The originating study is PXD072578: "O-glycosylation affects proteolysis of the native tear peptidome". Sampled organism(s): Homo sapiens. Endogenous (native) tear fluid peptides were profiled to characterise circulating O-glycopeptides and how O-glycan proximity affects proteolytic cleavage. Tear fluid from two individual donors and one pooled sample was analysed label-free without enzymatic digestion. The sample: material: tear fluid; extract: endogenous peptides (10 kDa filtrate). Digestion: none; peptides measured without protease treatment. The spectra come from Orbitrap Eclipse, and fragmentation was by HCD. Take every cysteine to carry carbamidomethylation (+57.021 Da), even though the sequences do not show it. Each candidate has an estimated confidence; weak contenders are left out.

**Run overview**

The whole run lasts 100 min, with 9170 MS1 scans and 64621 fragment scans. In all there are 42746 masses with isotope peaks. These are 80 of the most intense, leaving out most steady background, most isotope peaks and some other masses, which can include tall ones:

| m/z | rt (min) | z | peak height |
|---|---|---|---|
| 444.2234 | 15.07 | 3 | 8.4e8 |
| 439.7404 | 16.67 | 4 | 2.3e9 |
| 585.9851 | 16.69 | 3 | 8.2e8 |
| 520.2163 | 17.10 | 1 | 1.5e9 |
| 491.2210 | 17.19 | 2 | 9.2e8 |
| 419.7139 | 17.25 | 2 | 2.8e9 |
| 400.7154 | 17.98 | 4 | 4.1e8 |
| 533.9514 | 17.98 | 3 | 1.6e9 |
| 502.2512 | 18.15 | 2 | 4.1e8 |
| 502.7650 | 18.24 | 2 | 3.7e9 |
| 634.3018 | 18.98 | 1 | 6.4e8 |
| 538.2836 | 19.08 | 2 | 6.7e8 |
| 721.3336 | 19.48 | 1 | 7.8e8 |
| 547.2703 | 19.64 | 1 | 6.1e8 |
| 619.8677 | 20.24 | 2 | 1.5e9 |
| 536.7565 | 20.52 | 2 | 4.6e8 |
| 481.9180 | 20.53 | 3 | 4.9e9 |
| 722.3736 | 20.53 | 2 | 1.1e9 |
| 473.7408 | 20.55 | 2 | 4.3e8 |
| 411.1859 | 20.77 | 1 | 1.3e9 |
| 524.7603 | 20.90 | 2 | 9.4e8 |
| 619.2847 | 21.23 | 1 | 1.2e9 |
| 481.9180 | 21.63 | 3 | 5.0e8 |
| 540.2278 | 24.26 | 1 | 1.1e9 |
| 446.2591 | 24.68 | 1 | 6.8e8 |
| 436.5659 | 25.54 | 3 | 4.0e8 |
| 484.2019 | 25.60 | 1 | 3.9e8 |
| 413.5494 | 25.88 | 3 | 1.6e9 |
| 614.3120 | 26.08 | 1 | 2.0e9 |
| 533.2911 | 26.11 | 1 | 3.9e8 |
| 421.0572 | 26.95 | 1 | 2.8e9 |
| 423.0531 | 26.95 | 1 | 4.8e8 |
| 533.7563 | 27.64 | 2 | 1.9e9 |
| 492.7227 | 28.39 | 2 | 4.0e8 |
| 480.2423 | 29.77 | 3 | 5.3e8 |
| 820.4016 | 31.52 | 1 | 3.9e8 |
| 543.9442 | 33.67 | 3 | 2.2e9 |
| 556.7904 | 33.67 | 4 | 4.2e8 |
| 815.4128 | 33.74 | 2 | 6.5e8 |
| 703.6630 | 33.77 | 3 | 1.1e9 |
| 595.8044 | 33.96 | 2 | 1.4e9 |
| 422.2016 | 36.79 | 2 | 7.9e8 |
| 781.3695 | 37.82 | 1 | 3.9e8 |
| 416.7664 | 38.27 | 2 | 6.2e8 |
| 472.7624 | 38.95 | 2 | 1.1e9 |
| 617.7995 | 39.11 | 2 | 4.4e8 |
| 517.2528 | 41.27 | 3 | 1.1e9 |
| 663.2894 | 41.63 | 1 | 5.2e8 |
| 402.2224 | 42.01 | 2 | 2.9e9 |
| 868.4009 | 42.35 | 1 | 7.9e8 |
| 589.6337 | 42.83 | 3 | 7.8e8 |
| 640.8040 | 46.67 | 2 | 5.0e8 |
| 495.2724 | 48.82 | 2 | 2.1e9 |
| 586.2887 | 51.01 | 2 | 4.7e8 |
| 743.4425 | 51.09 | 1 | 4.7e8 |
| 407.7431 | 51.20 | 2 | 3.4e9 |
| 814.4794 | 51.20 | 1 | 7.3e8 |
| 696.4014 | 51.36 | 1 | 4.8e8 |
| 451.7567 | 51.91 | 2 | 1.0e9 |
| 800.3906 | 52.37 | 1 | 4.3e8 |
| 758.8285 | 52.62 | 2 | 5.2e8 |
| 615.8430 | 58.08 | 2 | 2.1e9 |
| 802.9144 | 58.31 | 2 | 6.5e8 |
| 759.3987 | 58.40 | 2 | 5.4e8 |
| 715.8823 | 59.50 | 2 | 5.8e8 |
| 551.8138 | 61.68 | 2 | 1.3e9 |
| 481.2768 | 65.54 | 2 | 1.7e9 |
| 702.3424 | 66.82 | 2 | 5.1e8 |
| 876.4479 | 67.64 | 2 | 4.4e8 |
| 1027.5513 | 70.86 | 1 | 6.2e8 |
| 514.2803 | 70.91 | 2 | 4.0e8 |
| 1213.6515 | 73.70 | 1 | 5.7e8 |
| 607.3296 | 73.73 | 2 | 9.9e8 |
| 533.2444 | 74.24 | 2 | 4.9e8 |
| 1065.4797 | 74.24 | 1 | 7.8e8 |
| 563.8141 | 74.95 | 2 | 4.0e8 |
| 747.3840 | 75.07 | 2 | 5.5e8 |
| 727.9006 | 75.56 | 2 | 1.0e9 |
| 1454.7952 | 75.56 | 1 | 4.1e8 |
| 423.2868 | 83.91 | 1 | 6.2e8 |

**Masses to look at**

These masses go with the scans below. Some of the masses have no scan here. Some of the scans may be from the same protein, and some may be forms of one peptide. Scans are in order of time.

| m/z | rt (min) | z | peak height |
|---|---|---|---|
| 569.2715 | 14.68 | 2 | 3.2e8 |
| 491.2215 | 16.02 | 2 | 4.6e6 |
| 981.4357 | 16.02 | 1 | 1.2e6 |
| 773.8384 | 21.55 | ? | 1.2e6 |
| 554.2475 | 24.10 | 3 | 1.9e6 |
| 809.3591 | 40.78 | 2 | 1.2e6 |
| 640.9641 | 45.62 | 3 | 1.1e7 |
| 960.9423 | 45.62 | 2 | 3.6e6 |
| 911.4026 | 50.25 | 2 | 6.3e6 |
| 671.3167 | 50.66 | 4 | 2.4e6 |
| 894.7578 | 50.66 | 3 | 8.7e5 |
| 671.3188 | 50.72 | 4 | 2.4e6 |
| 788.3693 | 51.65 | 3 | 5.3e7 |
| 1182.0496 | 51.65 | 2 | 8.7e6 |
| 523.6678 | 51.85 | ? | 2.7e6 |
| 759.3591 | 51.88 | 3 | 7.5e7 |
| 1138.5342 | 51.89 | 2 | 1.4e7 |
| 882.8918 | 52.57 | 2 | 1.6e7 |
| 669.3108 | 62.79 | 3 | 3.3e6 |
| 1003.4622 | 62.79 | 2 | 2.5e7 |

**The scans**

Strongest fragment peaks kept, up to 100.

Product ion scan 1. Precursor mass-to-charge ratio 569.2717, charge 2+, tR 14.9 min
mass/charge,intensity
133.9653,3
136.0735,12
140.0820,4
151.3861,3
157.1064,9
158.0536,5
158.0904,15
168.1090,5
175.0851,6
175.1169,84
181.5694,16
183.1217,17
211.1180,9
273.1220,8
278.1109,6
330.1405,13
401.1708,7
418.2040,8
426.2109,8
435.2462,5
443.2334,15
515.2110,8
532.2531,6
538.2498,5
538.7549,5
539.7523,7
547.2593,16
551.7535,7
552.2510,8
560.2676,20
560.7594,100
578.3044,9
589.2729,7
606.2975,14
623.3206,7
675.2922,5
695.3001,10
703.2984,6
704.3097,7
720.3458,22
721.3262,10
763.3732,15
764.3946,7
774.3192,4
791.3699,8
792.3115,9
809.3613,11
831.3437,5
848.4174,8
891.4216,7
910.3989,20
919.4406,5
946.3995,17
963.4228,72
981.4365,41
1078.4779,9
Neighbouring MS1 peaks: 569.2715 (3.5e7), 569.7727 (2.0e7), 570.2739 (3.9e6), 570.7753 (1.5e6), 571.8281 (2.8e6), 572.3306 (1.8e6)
ID: RATNYNAGDR (confidence 0.99)
From: Lysozyme C (LYZ, P61626)
Fragment ions: y1 at 175.12, y4 at 418.20, y5 at 532.25, y6 at 695.30, y7 at 809.36, y8 at 910.40, y9 at 981.44, b4 at 443.23, b5 at 606.30, b6 at 720.35, b7 at 791.37, b8 at 848.42, b9 at 963.42, y1-H2O at 157.11, y1-NH3 at 158.09, y2-NH3 at 273.12, y3-NH3 at 330.14, y4-NH3 at 401.17, y5-NH3 at 515.21, y7-NH3 at 792.31, b2-NH3 at 211.12, b4-NH3 at 426.21, b5-NH3 at 589.27, b9-NH3 at 946.40, a5 at 578.30, p-H2O 2+ at 560.27, p-NH3 2+ at 560.76, internal-NY at 278.11, immonium Y at 136.07

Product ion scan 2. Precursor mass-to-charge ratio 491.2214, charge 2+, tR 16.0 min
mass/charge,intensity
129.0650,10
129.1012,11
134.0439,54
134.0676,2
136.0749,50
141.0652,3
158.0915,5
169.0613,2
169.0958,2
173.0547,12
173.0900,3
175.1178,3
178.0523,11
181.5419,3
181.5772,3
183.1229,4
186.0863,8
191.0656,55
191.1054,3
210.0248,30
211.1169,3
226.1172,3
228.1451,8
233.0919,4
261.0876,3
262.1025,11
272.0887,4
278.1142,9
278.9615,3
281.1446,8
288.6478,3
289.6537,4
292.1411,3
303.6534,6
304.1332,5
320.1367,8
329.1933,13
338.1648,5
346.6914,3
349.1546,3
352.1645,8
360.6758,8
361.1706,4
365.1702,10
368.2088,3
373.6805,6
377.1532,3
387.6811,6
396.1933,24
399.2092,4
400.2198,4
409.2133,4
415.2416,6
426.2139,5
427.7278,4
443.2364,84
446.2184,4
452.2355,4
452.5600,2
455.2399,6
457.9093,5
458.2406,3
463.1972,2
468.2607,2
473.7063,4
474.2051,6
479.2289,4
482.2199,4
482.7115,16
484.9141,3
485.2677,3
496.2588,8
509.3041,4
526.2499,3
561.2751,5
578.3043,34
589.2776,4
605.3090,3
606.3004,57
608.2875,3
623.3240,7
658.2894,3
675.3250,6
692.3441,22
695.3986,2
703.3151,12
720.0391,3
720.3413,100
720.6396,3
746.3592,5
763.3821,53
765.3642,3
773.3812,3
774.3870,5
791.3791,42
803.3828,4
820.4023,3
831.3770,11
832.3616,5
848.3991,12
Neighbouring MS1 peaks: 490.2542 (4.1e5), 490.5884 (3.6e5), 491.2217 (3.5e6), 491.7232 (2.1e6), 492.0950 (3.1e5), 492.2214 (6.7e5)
Against scan 1, the neutral mass is about 156.10 Da lighter. Shared peaks include scan 1's b4, b5, b6, b7 and b8. Moved by the same mass: scan 1's y4 to 262.10 (y3 here).
ID: RATNYNAGD (confidence 0.99)
From: Lysozyme C (LYZ, P61626)
Fragment ions: y1 at 134.04, y2 at 191.07, y3 at 262.10, b2 at 228.15, b3 at 329.19, b4 at 443.24, b5 at 606.30, b5 2+ at 303.65, b6 at 720.34, b6 2+ at 360.68, b7 at 791.38, b7 2+ at 396.19, b8 at 848.40, y2-H2O at 173.05, b2-NH3 at 211.12, b4-NH3 at 426.21, b5-NH3 at 589.28, b6-NH3 at 703.32, b6-NH3 2+ at 352.16, b7-NH3 2+ at 387.68, b8-NH3 at 831.38, a4 at 415.24, a5 at 578.30, a6 at 692.34, a7 at 763.38, a8 at 820.40, p-H2O 2+ at 482.22, p-NH3 2+ at 482.71, internal-AG at 129.07, internal-NA-CO at 158.09, internal-AT at 173.09, internal-NA at 186.09, internal-NY at 278.11, immonium Y at 136.07

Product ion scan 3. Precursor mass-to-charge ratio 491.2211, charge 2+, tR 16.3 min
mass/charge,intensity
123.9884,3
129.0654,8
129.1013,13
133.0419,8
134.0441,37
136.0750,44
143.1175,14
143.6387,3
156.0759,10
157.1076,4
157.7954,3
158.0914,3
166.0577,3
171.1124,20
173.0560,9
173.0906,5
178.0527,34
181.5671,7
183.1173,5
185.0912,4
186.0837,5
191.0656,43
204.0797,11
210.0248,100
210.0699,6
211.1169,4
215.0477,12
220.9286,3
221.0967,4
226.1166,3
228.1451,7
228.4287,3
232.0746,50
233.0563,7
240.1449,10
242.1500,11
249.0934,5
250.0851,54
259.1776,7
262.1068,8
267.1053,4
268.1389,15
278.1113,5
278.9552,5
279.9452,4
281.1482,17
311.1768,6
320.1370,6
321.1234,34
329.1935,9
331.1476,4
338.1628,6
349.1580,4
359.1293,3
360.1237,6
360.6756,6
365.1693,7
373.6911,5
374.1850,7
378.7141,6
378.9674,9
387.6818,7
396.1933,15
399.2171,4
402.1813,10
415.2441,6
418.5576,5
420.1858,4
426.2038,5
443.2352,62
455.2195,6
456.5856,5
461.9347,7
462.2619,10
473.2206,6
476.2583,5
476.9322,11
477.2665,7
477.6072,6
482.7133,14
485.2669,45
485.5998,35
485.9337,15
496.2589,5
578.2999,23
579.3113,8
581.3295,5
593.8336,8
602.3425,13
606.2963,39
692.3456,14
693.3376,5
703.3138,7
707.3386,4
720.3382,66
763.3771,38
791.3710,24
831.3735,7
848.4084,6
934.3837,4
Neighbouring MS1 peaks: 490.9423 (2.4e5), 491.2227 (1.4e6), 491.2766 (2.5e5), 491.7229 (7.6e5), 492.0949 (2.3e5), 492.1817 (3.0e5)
Same precursor as scan 2 and at about the same time. Shared peaks include that scan's b6, b6 2+, b7, b7 2+, b8, y1, y2 and y3.
ID: RATNYNAGD (confidence 0.99)
From: Lysozyme C (LYZ, P61626)
Fragment ions: y1 at 134.04, y2 at 191.07, y3 at 262.11, b2 at 228.15, b3 at 329.19, b4 at 443.24, b5 at 606.30, b6 at 720.34, b6 2+ at 360.68, b7 at 791.37, b7 2+ at 396.19, b8 at 848.41, y2-H2O at 173.06, b2-NH3 at 211.12, b3-H2O at 311.18, b4-NH3 at 426.20, b6-NH3 at 703.31, b7-NH3 2+ at 387.68, b8-NH3 at 831.37, a5 at 578.30, a6 at 692.35, p-NH3 2+ at 482.71, immonium Y at 136.08

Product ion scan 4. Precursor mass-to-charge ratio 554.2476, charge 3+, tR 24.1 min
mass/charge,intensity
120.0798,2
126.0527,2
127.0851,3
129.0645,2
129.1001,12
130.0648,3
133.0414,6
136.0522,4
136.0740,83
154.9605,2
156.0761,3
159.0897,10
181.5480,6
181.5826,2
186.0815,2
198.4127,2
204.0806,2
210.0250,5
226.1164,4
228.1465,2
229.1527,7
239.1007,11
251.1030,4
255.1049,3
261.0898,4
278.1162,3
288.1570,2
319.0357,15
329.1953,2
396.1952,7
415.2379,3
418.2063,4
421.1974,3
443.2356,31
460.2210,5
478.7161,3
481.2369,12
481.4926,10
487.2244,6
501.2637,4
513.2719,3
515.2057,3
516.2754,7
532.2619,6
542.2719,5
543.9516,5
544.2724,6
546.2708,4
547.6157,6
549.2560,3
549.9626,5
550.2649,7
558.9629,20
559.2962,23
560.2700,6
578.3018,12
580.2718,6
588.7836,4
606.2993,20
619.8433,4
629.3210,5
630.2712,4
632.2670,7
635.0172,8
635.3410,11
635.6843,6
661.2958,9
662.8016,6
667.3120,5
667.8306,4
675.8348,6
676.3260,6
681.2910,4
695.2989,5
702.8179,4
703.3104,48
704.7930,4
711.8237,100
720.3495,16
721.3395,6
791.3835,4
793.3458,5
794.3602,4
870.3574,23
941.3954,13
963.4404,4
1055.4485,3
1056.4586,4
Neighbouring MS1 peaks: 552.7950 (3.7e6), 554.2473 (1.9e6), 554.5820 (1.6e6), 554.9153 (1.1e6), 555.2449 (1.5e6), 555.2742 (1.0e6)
Against scan 1, this peptide measures about 523.19 Da heavier. Recurring here: scan 1's b4, b5, b6, b7 and b9. Shifted by that mass: that scan's y4 to 941.40 (y9 here), y5 to 1055.45 (y10 here).
ID: RATNYNAGDRSTDYG (confidence 0.99)
From: Lysozyme C (LYZ, P61626)
Fragment ions: y2 at 239.10, y8 at 870.36, y9 at 941.40, y10 at 1055.45, b2 at 228.15, b3 at 329.20, b4 at 443.24, b5 at 606.30, b6 at 720.35, b7 at 791.38, b7 2+ at 396.20, b9 at 963.44, b10 2+ at 560.27, b13 2+ at 711.82, b14 2+ at 793.35, y6-NH3 at 681.29, b6-NH3 at 703.31, b13-H2O 2+ at 702.82, internal-AG at 129.06, internal-NY at 278.12, immonium Y at 136.07, y10 isotope at 1056.46

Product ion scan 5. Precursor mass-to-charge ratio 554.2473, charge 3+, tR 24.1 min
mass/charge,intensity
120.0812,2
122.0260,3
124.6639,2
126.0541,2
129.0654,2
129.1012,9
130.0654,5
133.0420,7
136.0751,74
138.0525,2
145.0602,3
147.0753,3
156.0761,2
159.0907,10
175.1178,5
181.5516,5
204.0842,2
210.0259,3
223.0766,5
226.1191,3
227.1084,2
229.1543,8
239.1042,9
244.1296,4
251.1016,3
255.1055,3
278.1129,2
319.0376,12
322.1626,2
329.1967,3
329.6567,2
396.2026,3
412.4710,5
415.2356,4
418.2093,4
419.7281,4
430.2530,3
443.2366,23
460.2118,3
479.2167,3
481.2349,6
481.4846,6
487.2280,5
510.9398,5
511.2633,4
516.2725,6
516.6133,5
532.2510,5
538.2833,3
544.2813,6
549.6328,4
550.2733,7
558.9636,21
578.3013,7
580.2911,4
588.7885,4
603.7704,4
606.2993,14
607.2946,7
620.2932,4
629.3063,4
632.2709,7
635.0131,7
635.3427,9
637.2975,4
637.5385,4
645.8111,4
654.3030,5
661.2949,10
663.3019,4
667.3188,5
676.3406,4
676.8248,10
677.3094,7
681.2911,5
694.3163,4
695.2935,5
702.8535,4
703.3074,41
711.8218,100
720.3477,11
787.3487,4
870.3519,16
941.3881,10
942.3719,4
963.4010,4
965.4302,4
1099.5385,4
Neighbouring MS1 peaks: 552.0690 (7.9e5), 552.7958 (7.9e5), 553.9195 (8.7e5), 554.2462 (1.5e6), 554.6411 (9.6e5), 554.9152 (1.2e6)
Same precursor as scan 4 and at about the same time. The peaks in common include scan 4's b3, b4, b5, b6, b13 2+, y2, y8 and y9.
ID: RATNYNAGDRSTDYG (confidence 0.99)
From: Lysozyme C (LYZ, P61626)
Fragment ions: y2 at 239.10, y8 at 870.35, y9 at 941.39, b3 at 329.20, b4 at 443.24, b5 at 606.30, b6 at 720.35, b12 2+ at 654.30, b13 2+ at 711.82, y6-NH3 at 681.29, b6-NH3 at 703.31, a5 at 578.30, internal-AG at 129.07, internal-NY at 278.11, internal-DRST at 460.21, immonium Y at 136.08

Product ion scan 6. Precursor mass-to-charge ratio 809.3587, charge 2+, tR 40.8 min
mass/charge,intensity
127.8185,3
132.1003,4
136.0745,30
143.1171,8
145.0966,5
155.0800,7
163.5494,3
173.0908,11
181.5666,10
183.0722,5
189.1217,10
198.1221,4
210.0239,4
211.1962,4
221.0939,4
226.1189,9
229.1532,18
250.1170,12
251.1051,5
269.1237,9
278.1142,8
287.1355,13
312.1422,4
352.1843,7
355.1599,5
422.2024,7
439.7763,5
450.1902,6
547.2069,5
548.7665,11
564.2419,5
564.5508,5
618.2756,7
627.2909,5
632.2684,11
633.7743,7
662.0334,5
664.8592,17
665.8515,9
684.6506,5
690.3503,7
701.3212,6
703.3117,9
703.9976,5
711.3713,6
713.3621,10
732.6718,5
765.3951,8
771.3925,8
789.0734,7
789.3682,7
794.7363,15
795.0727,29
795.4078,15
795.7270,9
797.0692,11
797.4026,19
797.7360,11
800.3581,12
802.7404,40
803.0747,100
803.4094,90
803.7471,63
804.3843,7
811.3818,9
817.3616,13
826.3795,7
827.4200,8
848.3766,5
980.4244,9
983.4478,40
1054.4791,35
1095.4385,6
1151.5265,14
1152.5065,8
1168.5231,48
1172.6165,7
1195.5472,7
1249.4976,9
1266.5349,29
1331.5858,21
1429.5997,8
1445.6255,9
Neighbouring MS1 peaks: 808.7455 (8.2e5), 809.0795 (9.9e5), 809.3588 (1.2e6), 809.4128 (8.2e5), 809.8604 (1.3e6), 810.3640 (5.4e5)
ID: ATNYNAGDRSTDYGI (confidence 0.99)
From: Lysozyme C (LYZ, P61626)
Fragment ions: y1 at 132.10, y2 at 189.12, y3 at 352.18, y7 at 811.38, y9 at 983.45, y10 at 1054.48, y11 at 1168.52, y12 at 1331.59, y13 at 1445.63, b2 at 173.09, b3 at 287.14, b4 at 450.19, b5 at 564.24, b11 at 1151.53, b12 at 1266.53, b12 2+ at 633.77, b13 at 1429.60, b2-H2O at 155.08, b3-H2O at 269.12, b5-NH3 at 547.21, b12-NH3 at 1249.50, a2 at 145.10, a4 at 422.20, p-H2O 2+ at 800.36, immonium Y at 136.07

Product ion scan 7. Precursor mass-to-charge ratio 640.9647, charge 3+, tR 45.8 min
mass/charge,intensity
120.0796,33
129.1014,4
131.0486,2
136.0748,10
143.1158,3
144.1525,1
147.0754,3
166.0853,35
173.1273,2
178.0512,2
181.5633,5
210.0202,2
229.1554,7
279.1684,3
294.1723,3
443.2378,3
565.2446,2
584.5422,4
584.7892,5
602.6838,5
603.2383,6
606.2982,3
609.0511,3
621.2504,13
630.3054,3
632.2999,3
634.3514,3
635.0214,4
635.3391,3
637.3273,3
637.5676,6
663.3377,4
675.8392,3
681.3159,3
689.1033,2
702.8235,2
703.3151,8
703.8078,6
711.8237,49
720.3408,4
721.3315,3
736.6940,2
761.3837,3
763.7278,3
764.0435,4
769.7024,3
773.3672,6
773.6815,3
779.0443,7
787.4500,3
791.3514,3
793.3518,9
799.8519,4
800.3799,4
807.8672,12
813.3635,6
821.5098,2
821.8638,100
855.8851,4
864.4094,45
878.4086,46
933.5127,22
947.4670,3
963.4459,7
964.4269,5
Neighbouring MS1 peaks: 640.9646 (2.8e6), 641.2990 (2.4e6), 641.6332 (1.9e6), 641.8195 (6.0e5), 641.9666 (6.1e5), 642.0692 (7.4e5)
Against scan 4, the neutral mass is about 260.15 Da heavier. Recurring here: that scan's b4, b5, b6, b9, b13 2+ and b14 2+.
ID: RATNYNAGDRSTDYGIF (confidence 0.99)
From: Lysozyme C (LYZ, P61626)
Fragment ions: y1 at 166.09, y2 at 279.17, b4 at 443.24, b5 at 606.30, b6 at 720.34, b9 at 963.45, b13 2+ at 711.82, b14 2+ at 793.35, b15 2+ at 821.86, b16 2+ at 878.41, b6-NH3 at 703.32, b7-H2O at 773.37, b13-H2O 2+ at 702.82, b15-NH3 2+ at 813.36, immonium F at 120.08, immonium Y at 136.07

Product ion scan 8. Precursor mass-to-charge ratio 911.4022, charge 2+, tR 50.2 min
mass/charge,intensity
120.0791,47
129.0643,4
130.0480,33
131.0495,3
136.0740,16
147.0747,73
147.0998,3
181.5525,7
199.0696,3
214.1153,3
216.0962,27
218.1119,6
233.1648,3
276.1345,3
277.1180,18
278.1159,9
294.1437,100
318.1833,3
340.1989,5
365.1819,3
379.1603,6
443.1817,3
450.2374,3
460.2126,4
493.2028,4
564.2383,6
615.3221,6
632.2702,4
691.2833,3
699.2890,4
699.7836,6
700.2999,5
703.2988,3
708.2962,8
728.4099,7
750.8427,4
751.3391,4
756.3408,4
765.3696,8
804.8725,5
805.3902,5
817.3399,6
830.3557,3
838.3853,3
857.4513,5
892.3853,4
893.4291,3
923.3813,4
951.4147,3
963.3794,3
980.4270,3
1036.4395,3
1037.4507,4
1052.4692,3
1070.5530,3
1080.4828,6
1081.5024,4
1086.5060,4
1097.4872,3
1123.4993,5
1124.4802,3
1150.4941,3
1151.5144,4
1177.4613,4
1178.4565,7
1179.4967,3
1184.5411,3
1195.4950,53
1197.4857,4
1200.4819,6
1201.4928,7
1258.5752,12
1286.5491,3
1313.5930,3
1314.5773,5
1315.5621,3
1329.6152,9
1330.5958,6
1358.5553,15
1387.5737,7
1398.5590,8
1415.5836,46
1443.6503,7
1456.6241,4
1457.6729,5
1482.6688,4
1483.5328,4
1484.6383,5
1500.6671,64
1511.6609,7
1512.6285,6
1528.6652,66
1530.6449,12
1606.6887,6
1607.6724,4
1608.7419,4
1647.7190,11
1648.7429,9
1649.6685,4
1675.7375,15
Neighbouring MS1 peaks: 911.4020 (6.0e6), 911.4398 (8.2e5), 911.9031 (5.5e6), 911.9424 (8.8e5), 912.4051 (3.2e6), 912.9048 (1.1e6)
ID: TNYNAGDRSTDYGIFQ (confidence 0.99)
From: Lysozyme C (LYZ, P61626)
Fragment ions: y1 at 147.07, y2 at 294.14, y9 at 1086.51, y11 at 1258.58, y12 at 1329.62, y13 at 1443.65, y14 at 1606.69, b2 at 216.10, b3 at 379.16, b4 at 493.20, b5 at 564.24, b8 at 892.39, b10 at 1080.48, b11 at 1195.50, b12 at 1358.56, b13 at 1415.58, b13 2+ at 708.30, b14 at 1528.67, b15 at 1675.74, b15 2+ at 838.39, y1-H2O at 129.06, y1-NH3 at 130.05, y2-H2O at 276.13, y2-NH3 at 277.12, y10-NH3 at 1184.54, b2-NH3 at 199.07, b11-NH3 at 1178.46, b13-NH3 at 1398.56, b13-H2O 2+ at 699.29, b13-NH3 2+ at 699.78, b14-NH3 at 1511.66, a10 at 1052.47, a14 at 1500.67, internal-GIF at 318.18, internal-DRST at 460.21, immonium F at 120.08, immonium Y at 136.07, y1-NH3 isotope at 131.05

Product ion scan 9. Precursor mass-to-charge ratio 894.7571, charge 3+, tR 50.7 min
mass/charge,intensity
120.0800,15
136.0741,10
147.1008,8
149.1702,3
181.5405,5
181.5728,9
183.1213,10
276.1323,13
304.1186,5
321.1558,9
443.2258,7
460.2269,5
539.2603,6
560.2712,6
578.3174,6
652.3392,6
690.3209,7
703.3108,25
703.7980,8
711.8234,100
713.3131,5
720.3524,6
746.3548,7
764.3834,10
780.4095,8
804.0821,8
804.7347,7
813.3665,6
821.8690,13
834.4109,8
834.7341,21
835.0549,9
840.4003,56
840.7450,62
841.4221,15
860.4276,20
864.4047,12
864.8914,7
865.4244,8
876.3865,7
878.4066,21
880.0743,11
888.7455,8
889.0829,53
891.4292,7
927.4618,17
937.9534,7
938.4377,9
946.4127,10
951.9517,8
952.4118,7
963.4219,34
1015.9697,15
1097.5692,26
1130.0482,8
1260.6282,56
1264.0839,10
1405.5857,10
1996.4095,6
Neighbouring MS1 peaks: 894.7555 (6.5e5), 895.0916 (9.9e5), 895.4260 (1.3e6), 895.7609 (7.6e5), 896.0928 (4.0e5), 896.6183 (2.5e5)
Compared with scan 7, the neutral mass is about 761.38 Da heavier. Recurring here: scan 7's b6, b13 2+, b15 2+ and b16 2+. Shifted by that mass: scan 7's y1 to 927.46 (y7 here).
ID: RATNYNAGDRSTDYGIFQINSRY (confidence 0.90)
From: Lysozyme C (LYZ, P61626)
Fragment ions: y4 at 539.26, y5 at 652.34, y6 at 780.41, y7 at 927.46, y9 at 1097.57, y10 at 1260.63, y14 2+ at 860.43, b6 at 720.35, b9 at 963.42, b10 2+ at 560.27, b13 2+ at 711.82, b15 2+ at 821.87, b16 2+ at 878.41, b17 2+ at 951.95, b18 2+ at 1015.97, y2-NH3 at 321.16, y16-NH3 2+ at 937.95, b6-NH3 at 703.31, b9-NH3 at 946.41, b13-NH3 at 1405.59, b15-NH3 2+ at 813.37, p-H2O 3+ at 888.75, p-NH3 3+ at 889.08, internal-FQ at 276.13, internal-QINS at 443.23, immonium F at 120.08, immonium Y at 136.07

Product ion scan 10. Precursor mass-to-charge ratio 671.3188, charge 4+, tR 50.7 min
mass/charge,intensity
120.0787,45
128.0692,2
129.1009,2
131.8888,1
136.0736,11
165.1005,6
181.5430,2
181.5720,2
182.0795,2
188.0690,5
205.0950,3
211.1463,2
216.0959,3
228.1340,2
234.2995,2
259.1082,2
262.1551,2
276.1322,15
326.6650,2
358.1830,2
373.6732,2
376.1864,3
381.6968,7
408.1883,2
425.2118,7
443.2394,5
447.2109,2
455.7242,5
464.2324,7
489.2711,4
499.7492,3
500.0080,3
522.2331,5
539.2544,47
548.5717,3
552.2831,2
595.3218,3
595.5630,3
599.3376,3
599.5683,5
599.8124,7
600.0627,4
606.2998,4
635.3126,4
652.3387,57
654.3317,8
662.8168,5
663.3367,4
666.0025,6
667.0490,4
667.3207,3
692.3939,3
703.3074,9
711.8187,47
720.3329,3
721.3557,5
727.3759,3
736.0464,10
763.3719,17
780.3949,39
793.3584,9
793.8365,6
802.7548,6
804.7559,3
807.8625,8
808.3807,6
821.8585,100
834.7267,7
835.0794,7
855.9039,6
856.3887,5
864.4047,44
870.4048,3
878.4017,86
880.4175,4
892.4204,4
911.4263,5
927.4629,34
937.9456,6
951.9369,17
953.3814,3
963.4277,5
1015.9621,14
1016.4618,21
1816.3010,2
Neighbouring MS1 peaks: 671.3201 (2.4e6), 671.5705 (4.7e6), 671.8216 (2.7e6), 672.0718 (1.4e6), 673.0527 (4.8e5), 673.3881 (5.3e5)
Same neutral mass as scan 9, at another charge and at about the same time. The peaks in common include that scan's b15 2+, b16 2+, b17 2+, b18 2+, y4, y5, y6 and y7.
ID: RATNYNAGDRSTDYGIFQINSRY (confidence 0.99)
From: Lysozyme C (LYZ, P61626)
Fragment ions: y1 at 182.08, y3 at 425.21, y4 at 539.25, y5 at 652.34, y6 at 780.39, y7 at 927.46, y7 2+ at 464.23, b3 2+ at 165.10, b4 at 443.24, b5 at 606.30, b6 at 720.33, b9 at 963.43, b13 2+ at 711.82, b14 2+ at 793.36, b15 2+ at 821.86, b16 2+ at 878.40, b17 2+ at 951.94, b18 2+ at 1015.96, y3-NH3 at 408.19, y4-NH3 at 522.23, y5-NH3 at 635.31, y6-NH3 at 763.37, y6-H2O 2+ at 381.70, y7-NH3 2+ at 455.72, b6-NH3 at 703.31, internal-TN at 216.10, internal-IN at 228.13, internal-FQ at 276.13, internal-NSR at 358.18, immonium F at 120.08, immonium Y at 136.07, b18 2+ isotope at 1016.46

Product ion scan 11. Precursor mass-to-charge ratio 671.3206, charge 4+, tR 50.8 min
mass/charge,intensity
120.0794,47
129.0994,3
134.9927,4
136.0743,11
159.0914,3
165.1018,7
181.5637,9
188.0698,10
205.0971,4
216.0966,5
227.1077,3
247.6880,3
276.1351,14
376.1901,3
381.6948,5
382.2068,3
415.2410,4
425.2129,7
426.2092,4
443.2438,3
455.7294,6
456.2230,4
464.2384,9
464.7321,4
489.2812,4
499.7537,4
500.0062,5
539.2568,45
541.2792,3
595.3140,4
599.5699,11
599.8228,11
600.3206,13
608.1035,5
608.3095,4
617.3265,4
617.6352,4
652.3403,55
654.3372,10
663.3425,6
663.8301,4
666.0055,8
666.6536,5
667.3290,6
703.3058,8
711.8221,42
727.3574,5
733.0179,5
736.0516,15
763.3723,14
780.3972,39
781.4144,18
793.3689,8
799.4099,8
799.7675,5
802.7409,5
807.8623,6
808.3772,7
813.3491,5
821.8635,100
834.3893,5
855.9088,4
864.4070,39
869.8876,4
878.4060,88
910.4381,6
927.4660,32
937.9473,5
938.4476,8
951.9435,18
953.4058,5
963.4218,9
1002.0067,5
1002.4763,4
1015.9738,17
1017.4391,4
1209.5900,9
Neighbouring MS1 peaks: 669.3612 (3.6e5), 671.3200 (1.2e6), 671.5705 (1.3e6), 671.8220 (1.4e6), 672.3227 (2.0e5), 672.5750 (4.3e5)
Same neutral mass as scan 9, at another charge and at about the same time. Shared peaks include that scan's b15 2+, b16 2+, b17 2+, b18 2+, y4, y5, y6 and y7.
ID: RATNYNAGDRSTDYGIFQINSRY (confidence 0.99)
From: Lysozyme C (LYZ, P61626)
Fragment ions: y3 at 425.21, y4 at 539.26, y5 at 652.34, y6 at 780.40, y7 at 927.47, y7 2+ at 464.24, b3 2+ at 165.10, b4 at 443.24, b9 at 963.42, b13 2+ at 711.82, b14 2+ at 793.37, b15 2+ at 821.86, b16 2+ at 878.41, b17 2+ at 951.94, b18 2+ at 1015.97, b22 3+ at 834.39, y6-NH3 at 763.37, y6-H2O 2+ at 381.69, y7-NH3 at 910.44, y7-NH3 2+ at 455.73, y16-NH3 2+ at 937.95, b4-NH3 at 426.21, b6-NH3 at 703.31, b15-NH3 2+ at 813.35, b16-NH3 2+ at 869.89, a4 at 415.24, internal-TN at 216.10, internal-FQ at 276.14, immonium F at 120.08, immonium Y at 136.07, y16-NH3 2+ isotope at 938.45

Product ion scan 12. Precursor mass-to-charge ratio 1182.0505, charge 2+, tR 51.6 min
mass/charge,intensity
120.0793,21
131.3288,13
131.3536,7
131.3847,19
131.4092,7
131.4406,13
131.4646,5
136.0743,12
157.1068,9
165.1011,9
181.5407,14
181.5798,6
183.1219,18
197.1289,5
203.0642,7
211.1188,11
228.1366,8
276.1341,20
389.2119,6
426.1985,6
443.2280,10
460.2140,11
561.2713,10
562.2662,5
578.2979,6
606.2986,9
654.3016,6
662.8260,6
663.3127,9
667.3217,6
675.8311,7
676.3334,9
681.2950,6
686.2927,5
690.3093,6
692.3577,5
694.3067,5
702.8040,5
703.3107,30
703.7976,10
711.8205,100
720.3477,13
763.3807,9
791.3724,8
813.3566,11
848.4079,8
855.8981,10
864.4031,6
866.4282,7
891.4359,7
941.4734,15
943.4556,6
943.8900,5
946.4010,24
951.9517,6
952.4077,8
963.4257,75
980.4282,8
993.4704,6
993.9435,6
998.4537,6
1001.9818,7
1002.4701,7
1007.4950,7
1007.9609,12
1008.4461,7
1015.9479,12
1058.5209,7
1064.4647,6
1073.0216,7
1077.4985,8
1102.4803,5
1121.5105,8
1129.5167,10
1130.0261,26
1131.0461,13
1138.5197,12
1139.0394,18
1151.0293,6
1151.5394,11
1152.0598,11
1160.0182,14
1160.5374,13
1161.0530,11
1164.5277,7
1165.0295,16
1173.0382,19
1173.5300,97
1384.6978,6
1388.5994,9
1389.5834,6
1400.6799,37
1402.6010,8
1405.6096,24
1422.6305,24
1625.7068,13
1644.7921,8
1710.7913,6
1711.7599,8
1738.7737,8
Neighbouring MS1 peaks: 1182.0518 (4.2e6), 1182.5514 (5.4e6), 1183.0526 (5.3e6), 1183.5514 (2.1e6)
Compared with scan 10, the neutral mass is about 319.16 Da lighter. Recurring here: that scan's b4, b5, b6, b9, b13 2+ and b17 2+.
ID: RATNYNAGDRSTDYGIFQINS (confidence 0.99)
From: Lysozyme C (LYZ, P61626)
Fragment ions: y8 at 941.47, y12 at 1400.68, b4 at 443.23, b5 at 606.30, b6 at 720.35, b7 at 791.37, b8 at 848.41, b9 at 963.43, b12 2+ at 654.30, b13 at 1422.63, b13 2+ at 711.82, b17 2+ at 951.95, b20 2+ at 1129.52, y2-NH3 at 203.06, y17-NH3 2+ at 952.41, b2-NH3 at 211.12, b6-NH3 at 703.31, b9-NH3 at 946.40, b13-NH3 at 1405.61, b13-H2O 2+ at 702.80, b15-NH3 at 1625.71, b15-NH3 2+ at 813.36, b16-NH3 at 1738.77, a7 at 763.38, p-H2O 2+ at 1173.04, p-NH3 2+ at 1173.53, internal-FQ at 276.13, internal-DRST at 460.21, immonium F at 120.08, immonium Y at 136.07, b20 2+ isotope at 1130.03

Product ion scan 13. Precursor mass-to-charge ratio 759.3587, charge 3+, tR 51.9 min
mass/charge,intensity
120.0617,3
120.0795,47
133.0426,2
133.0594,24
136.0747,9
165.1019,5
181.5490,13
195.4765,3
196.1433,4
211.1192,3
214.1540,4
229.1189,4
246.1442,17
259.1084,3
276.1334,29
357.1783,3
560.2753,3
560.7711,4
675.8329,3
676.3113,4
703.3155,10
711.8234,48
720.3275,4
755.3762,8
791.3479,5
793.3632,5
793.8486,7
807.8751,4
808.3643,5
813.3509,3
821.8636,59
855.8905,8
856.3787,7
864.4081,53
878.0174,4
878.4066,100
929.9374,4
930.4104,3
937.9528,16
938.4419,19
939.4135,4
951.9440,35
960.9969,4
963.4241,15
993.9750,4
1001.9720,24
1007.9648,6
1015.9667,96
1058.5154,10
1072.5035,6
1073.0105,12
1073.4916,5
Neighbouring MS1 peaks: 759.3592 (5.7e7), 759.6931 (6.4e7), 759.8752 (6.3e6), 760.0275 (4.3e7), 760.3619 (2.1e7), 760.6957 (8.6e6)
Compared with scan 12, the neutral mass is about 87.03 Da lighter. Shared peaks include scan 12's b9, b13 2+ and b17 2+.
ID: RATNYNAGDRSTDYGIFQIN (confidence 0.99)
From: Lysozyme C (LYZ, P61626)
Fragment ions: y1 at 133.06, y2 at 246.14, b3 2+ at 165.10, b9 at 963.42, b10 2+ at 560.28, b13 2+ at 711.82, b14 2+ at 793.36, b15 2+ at 821.86, b16 2+ at 878.41, b17 2+ at 951.94, b18 2+ at 1015.97, b19 2+ at 1072.50, y2-NH3 at 229.12, y3-NH3 at 357.18, b2-NH3 at 211.12, b6-NH3 at 703.32, b15-NH3 2+ at 813.35, internal-FQ at 276.13, immonium F at 120.08, immonium Y at 136.07, b19 2+ isotope at 1073.01

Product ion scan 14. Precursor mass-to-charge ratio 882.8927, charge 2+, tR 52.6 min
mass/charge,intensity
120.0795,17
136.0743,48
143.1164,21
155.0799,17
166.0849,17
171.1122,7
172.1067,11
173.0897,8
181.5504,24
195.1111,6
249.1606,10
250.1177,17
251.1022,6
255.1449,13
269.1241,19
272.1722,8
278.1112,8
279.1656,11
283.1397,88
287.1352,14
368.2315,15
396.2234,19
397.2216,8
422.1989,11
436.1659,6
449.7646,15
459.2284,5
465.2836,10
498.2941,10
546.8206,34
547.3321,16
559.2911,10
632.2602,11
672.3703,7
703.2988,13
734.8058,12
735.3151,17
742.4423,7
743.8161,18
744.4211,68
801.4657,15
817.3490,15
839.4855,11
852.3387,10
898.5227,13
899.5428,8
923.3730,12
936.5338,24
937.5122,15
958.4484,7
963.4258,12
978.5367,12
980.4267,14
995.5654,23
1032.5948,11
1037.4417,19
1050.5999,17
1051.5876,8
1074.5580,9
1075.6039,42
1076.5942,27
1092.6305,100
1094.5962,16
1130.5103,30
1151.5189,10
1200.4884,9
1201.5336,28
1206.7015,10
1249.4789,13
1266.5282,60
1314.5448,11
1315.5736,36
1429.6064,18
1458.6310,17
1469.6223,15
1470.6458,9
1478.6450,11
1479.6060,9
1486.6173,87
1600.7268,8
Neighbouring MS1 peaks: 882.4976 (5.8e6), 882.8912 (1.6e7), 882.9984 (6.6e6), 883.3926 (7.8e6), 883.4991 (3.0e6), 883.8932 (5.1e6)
Relative to scan 6, the neutral mass is about 147.07 Da heavier. The peaks in common include scan 6's b2, b3, b11, b12 and b13. Shifted by that mass: that scan's y1 to 279.17 (y2 here), y7 to 958.45 (y8 here), y9 to 1130.51 (y10 here), y10 to 1201.53 (y11 here), y11 to 1315.57 (y12 here).
ID: ATNYNAGDRSTDYGIF (confidence 0.99)
From: Lysozyme C (LYZ, P61626)
Fragment ions: y1 at 166.08, y2 at 279.17, y8 at 958.45, y10 at 1130.51, y11 at 1201.53, y12 at 1315.57, y13 at 1478.65, b2 at 173.09, b3 at 287.14, b9 at 963.43, b11 at 1151.52, b12 at 1266.53, b13 at 1429.61, b14 at 1486.62, b14 2+ at 743.82, b2-H2O at 155.08, b3-H2O at 269.12, b12-NH3 at 1249.48, b14-H2O 2+ at 734.81, immonium F at 120.08, immonium Y at 136.07
Probably co-isolated: YLPGQLPPPPLYRPR (2+, m/z 882.50): y2 at 272.17, b6 at 672.37, y6 at 801.47, y7 at 898.52, y9 at 1092.63

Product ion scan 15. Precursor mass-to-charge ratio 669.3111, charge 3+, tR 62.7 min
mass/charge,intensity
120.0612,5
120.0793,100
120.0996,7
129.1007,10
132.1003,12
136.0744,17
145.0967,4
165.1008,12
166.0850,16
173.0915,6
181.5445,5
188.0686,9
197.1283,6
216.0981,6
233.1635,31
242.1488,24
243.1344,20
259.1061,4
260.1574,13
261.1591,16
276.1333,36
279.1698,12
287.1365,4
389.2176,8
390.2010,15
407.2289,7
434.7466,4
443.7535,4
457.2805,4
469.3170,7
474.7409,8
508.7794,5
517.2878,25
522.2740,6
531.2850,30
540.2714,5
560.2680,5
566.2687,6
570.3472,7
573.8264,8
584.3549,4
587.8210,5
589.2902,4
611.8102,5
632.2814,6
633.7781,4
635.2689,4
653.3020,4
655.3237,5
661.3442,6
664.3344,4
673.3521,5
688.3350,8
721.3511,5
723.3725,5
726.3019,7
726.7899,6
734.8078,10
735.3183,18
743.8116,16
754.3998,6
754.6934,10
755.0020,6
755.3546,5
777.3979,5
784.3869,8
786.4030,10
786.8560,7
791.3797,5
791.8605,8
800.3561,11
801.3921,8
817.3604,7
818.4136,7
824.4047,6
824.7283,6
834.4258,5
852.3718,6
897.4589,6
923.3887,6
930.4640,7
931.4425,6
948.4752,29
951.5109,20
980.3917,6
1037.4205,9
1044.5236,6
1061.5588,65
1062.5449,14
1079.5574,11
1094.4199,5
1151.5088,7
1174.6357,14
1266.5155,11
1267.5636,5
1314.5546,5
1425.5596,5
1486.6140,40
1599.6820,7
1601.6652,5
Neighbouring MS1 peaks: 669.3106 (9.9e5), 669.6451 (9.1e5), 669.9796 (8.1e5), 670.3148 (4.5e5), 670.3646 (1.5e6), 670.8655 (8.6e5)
Compared with scan 14, the neutral mass is about 241.14 Da heavier. The peaks in common include scan 14's b2, b3, b11, b12, b14 and b14 2+. Moved by the same mass: that scan's y1 to 407.23 (y3 here).
ID: ATNYNAGDRSTDYGIFQI (confidence 0.99)
From: Lysozyme C (LYZ, P61626)
Fragment ions: y1 at 132.10, y2 at 260.16, y3 at 407.23, b2 at 173.09, b3 at 287.14, b6 at 635.27, b11 at 1151.51, b12 at 1266.52, b12 2+ at 633.78, b14 at 1486.61, b14 2+ at 743.81, b15 at 1599.68, b15 2+ at 800.36, y2-H2O at 242.15, y2-NH3 at 243.13, y3-H2O at 389.22, y3-NH3 at 390.20, y6-NH3 at 723.37, b14-H2O 2+ at 734.81, a2 at 145.10, immonium F at 120.08, immonium Y at 136.07

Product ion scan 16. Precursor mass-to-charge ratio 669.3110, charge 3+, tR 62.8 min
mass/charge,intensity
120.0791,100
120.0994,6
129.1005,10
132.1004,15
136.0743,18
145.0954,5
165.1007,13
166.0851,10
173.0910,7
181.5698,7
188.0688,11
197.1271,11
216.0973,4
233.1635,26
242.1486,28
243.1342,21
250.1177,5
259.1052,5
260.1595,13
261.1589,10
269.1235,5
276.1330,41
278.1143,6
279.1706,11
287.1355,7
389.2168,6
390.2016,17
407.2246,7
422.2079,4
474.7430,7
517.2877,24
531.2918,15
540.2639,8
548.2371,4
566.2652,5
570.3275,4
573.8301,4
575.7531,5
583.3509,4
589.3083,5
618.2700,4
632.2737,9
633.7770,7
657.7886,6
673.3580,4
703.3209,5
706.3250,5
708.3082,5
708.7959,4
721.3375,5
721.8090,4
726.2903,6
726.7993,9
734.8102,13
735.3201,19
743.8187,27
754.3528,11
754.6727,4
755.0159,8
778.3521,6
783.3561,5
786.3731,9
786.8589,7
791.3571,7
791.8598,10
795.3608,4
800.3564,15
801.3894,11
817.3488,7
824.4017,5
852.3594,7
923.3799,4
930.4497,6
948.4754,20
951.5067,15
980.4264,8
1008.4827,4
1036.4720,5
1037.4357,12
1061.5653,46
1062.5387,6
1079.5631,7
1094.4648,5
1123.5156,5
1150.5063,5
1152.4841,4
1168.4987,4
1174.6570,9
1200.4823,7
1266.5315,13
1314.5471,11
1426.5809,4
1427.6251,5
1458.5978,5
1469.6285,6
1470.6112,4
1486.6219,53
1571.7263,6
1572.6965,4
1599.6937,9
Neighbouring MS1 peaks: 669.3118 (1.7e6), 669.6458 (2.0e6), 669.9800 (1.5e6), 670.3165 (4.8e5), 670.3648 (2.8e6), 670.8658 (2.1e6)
The same precursor as scan 15 and at about the same time. Recurring here: scan 15's b12 2+, b14, b14 2+, b15, b15 2+, y1, y2 and y3.
ID: ATNYNAGDRSTDYGIFQI (confidence 0.90)
From: Lysozyme C (LYZ, P61626)
Fragment ions: y1 at 132.10, y2 at 260.16, y3 at 407.22, b2 at 173.09, b3 at 287.14, b12 at 1266.53, b12 2+ at 633.78, b14 at 1486.62, b14 2+ at 743.82, b15 at 1599.69, b15 2+ at 800.36, y2-H2O at 242.15, y2-NH3 at 243.13, y3-H2O at 389.22, y3-NH3 at 390.20, b3-H2O at 269.12, b14-H2O 2+ at 734.81, b15-H2O 2+ at 791.36, a2 at 145.10, immonium F at 120.08, immonium Y at 136.07, b15-H2O 2+ isotope at 791.86

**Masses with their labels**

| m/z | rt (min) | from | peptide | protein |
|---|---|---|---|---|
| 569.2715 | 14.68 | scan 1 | RATNYNAGDR | LYZ |
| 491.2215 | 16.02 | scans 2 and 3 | RATNYNAGD | LYZ |
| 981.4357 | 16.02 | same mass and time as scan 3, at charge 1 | RATNYNAGD | LYZ |
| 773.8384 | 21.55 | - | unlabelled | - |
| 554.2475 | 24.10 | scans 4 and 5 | RATNYNAGDRSTDYG | LYZ |
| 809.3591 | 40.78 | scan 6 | ATNYNAGDRSTDYGI | LYZ |
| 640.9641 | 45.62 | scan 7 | RATNYNAGDRSTDYGIF | LYZ |
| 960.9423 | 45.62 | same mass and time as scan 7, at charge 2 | RATNYNAGDRSTDYGIF | LYZ |
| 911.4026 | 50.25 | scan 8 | TNYNAGDRSTDYGIFQ | LYZ |
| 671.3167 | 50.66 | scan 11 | RATNYNAGDRSTDYGIFQINSRY | LYZ |
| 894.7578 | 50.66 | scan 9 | RATNYNAGDRSTDYGIFQINSRY | LYZ |
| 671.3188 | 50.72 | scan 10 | RATNYNAGDRSTDYGIFQINSRY | LYZ |
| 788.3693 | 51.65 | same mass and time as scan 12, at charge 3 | RATNYNAGDRSTDYGIFQINS | LYZ |
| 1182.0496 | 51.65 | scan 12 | RATNYNAGDRSTDYGIFQINS | LYZ |
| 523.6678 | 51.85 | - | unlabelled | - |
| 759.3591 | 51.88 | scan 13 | RATNYNAGDRSTDYGIFQIN | LYZ |
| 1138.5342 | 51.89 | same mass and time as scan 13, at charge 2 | RATNYNAGDRSTDYGIFQIN | LYZ |
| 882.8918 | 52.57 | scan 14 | ATNYNAGDRSTDYGIF | LYZ |
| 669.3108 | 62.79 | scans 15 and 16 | ATNYNAGDRSTDYGIFQI | LYZ |
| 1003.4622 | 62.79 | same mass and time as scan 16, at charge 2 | ATNYNAGDRSTDYGIFQI | LYZ |

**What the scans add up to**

- Scans 1, 2, 3, 4, 5, 6, 7, 8, 9, 10, 11, 12, 13, 14, 15 and 16: 11 peptides of Lysozyme C (LYZ, P61626). These scans cover residues 59-81 of its 148 residues.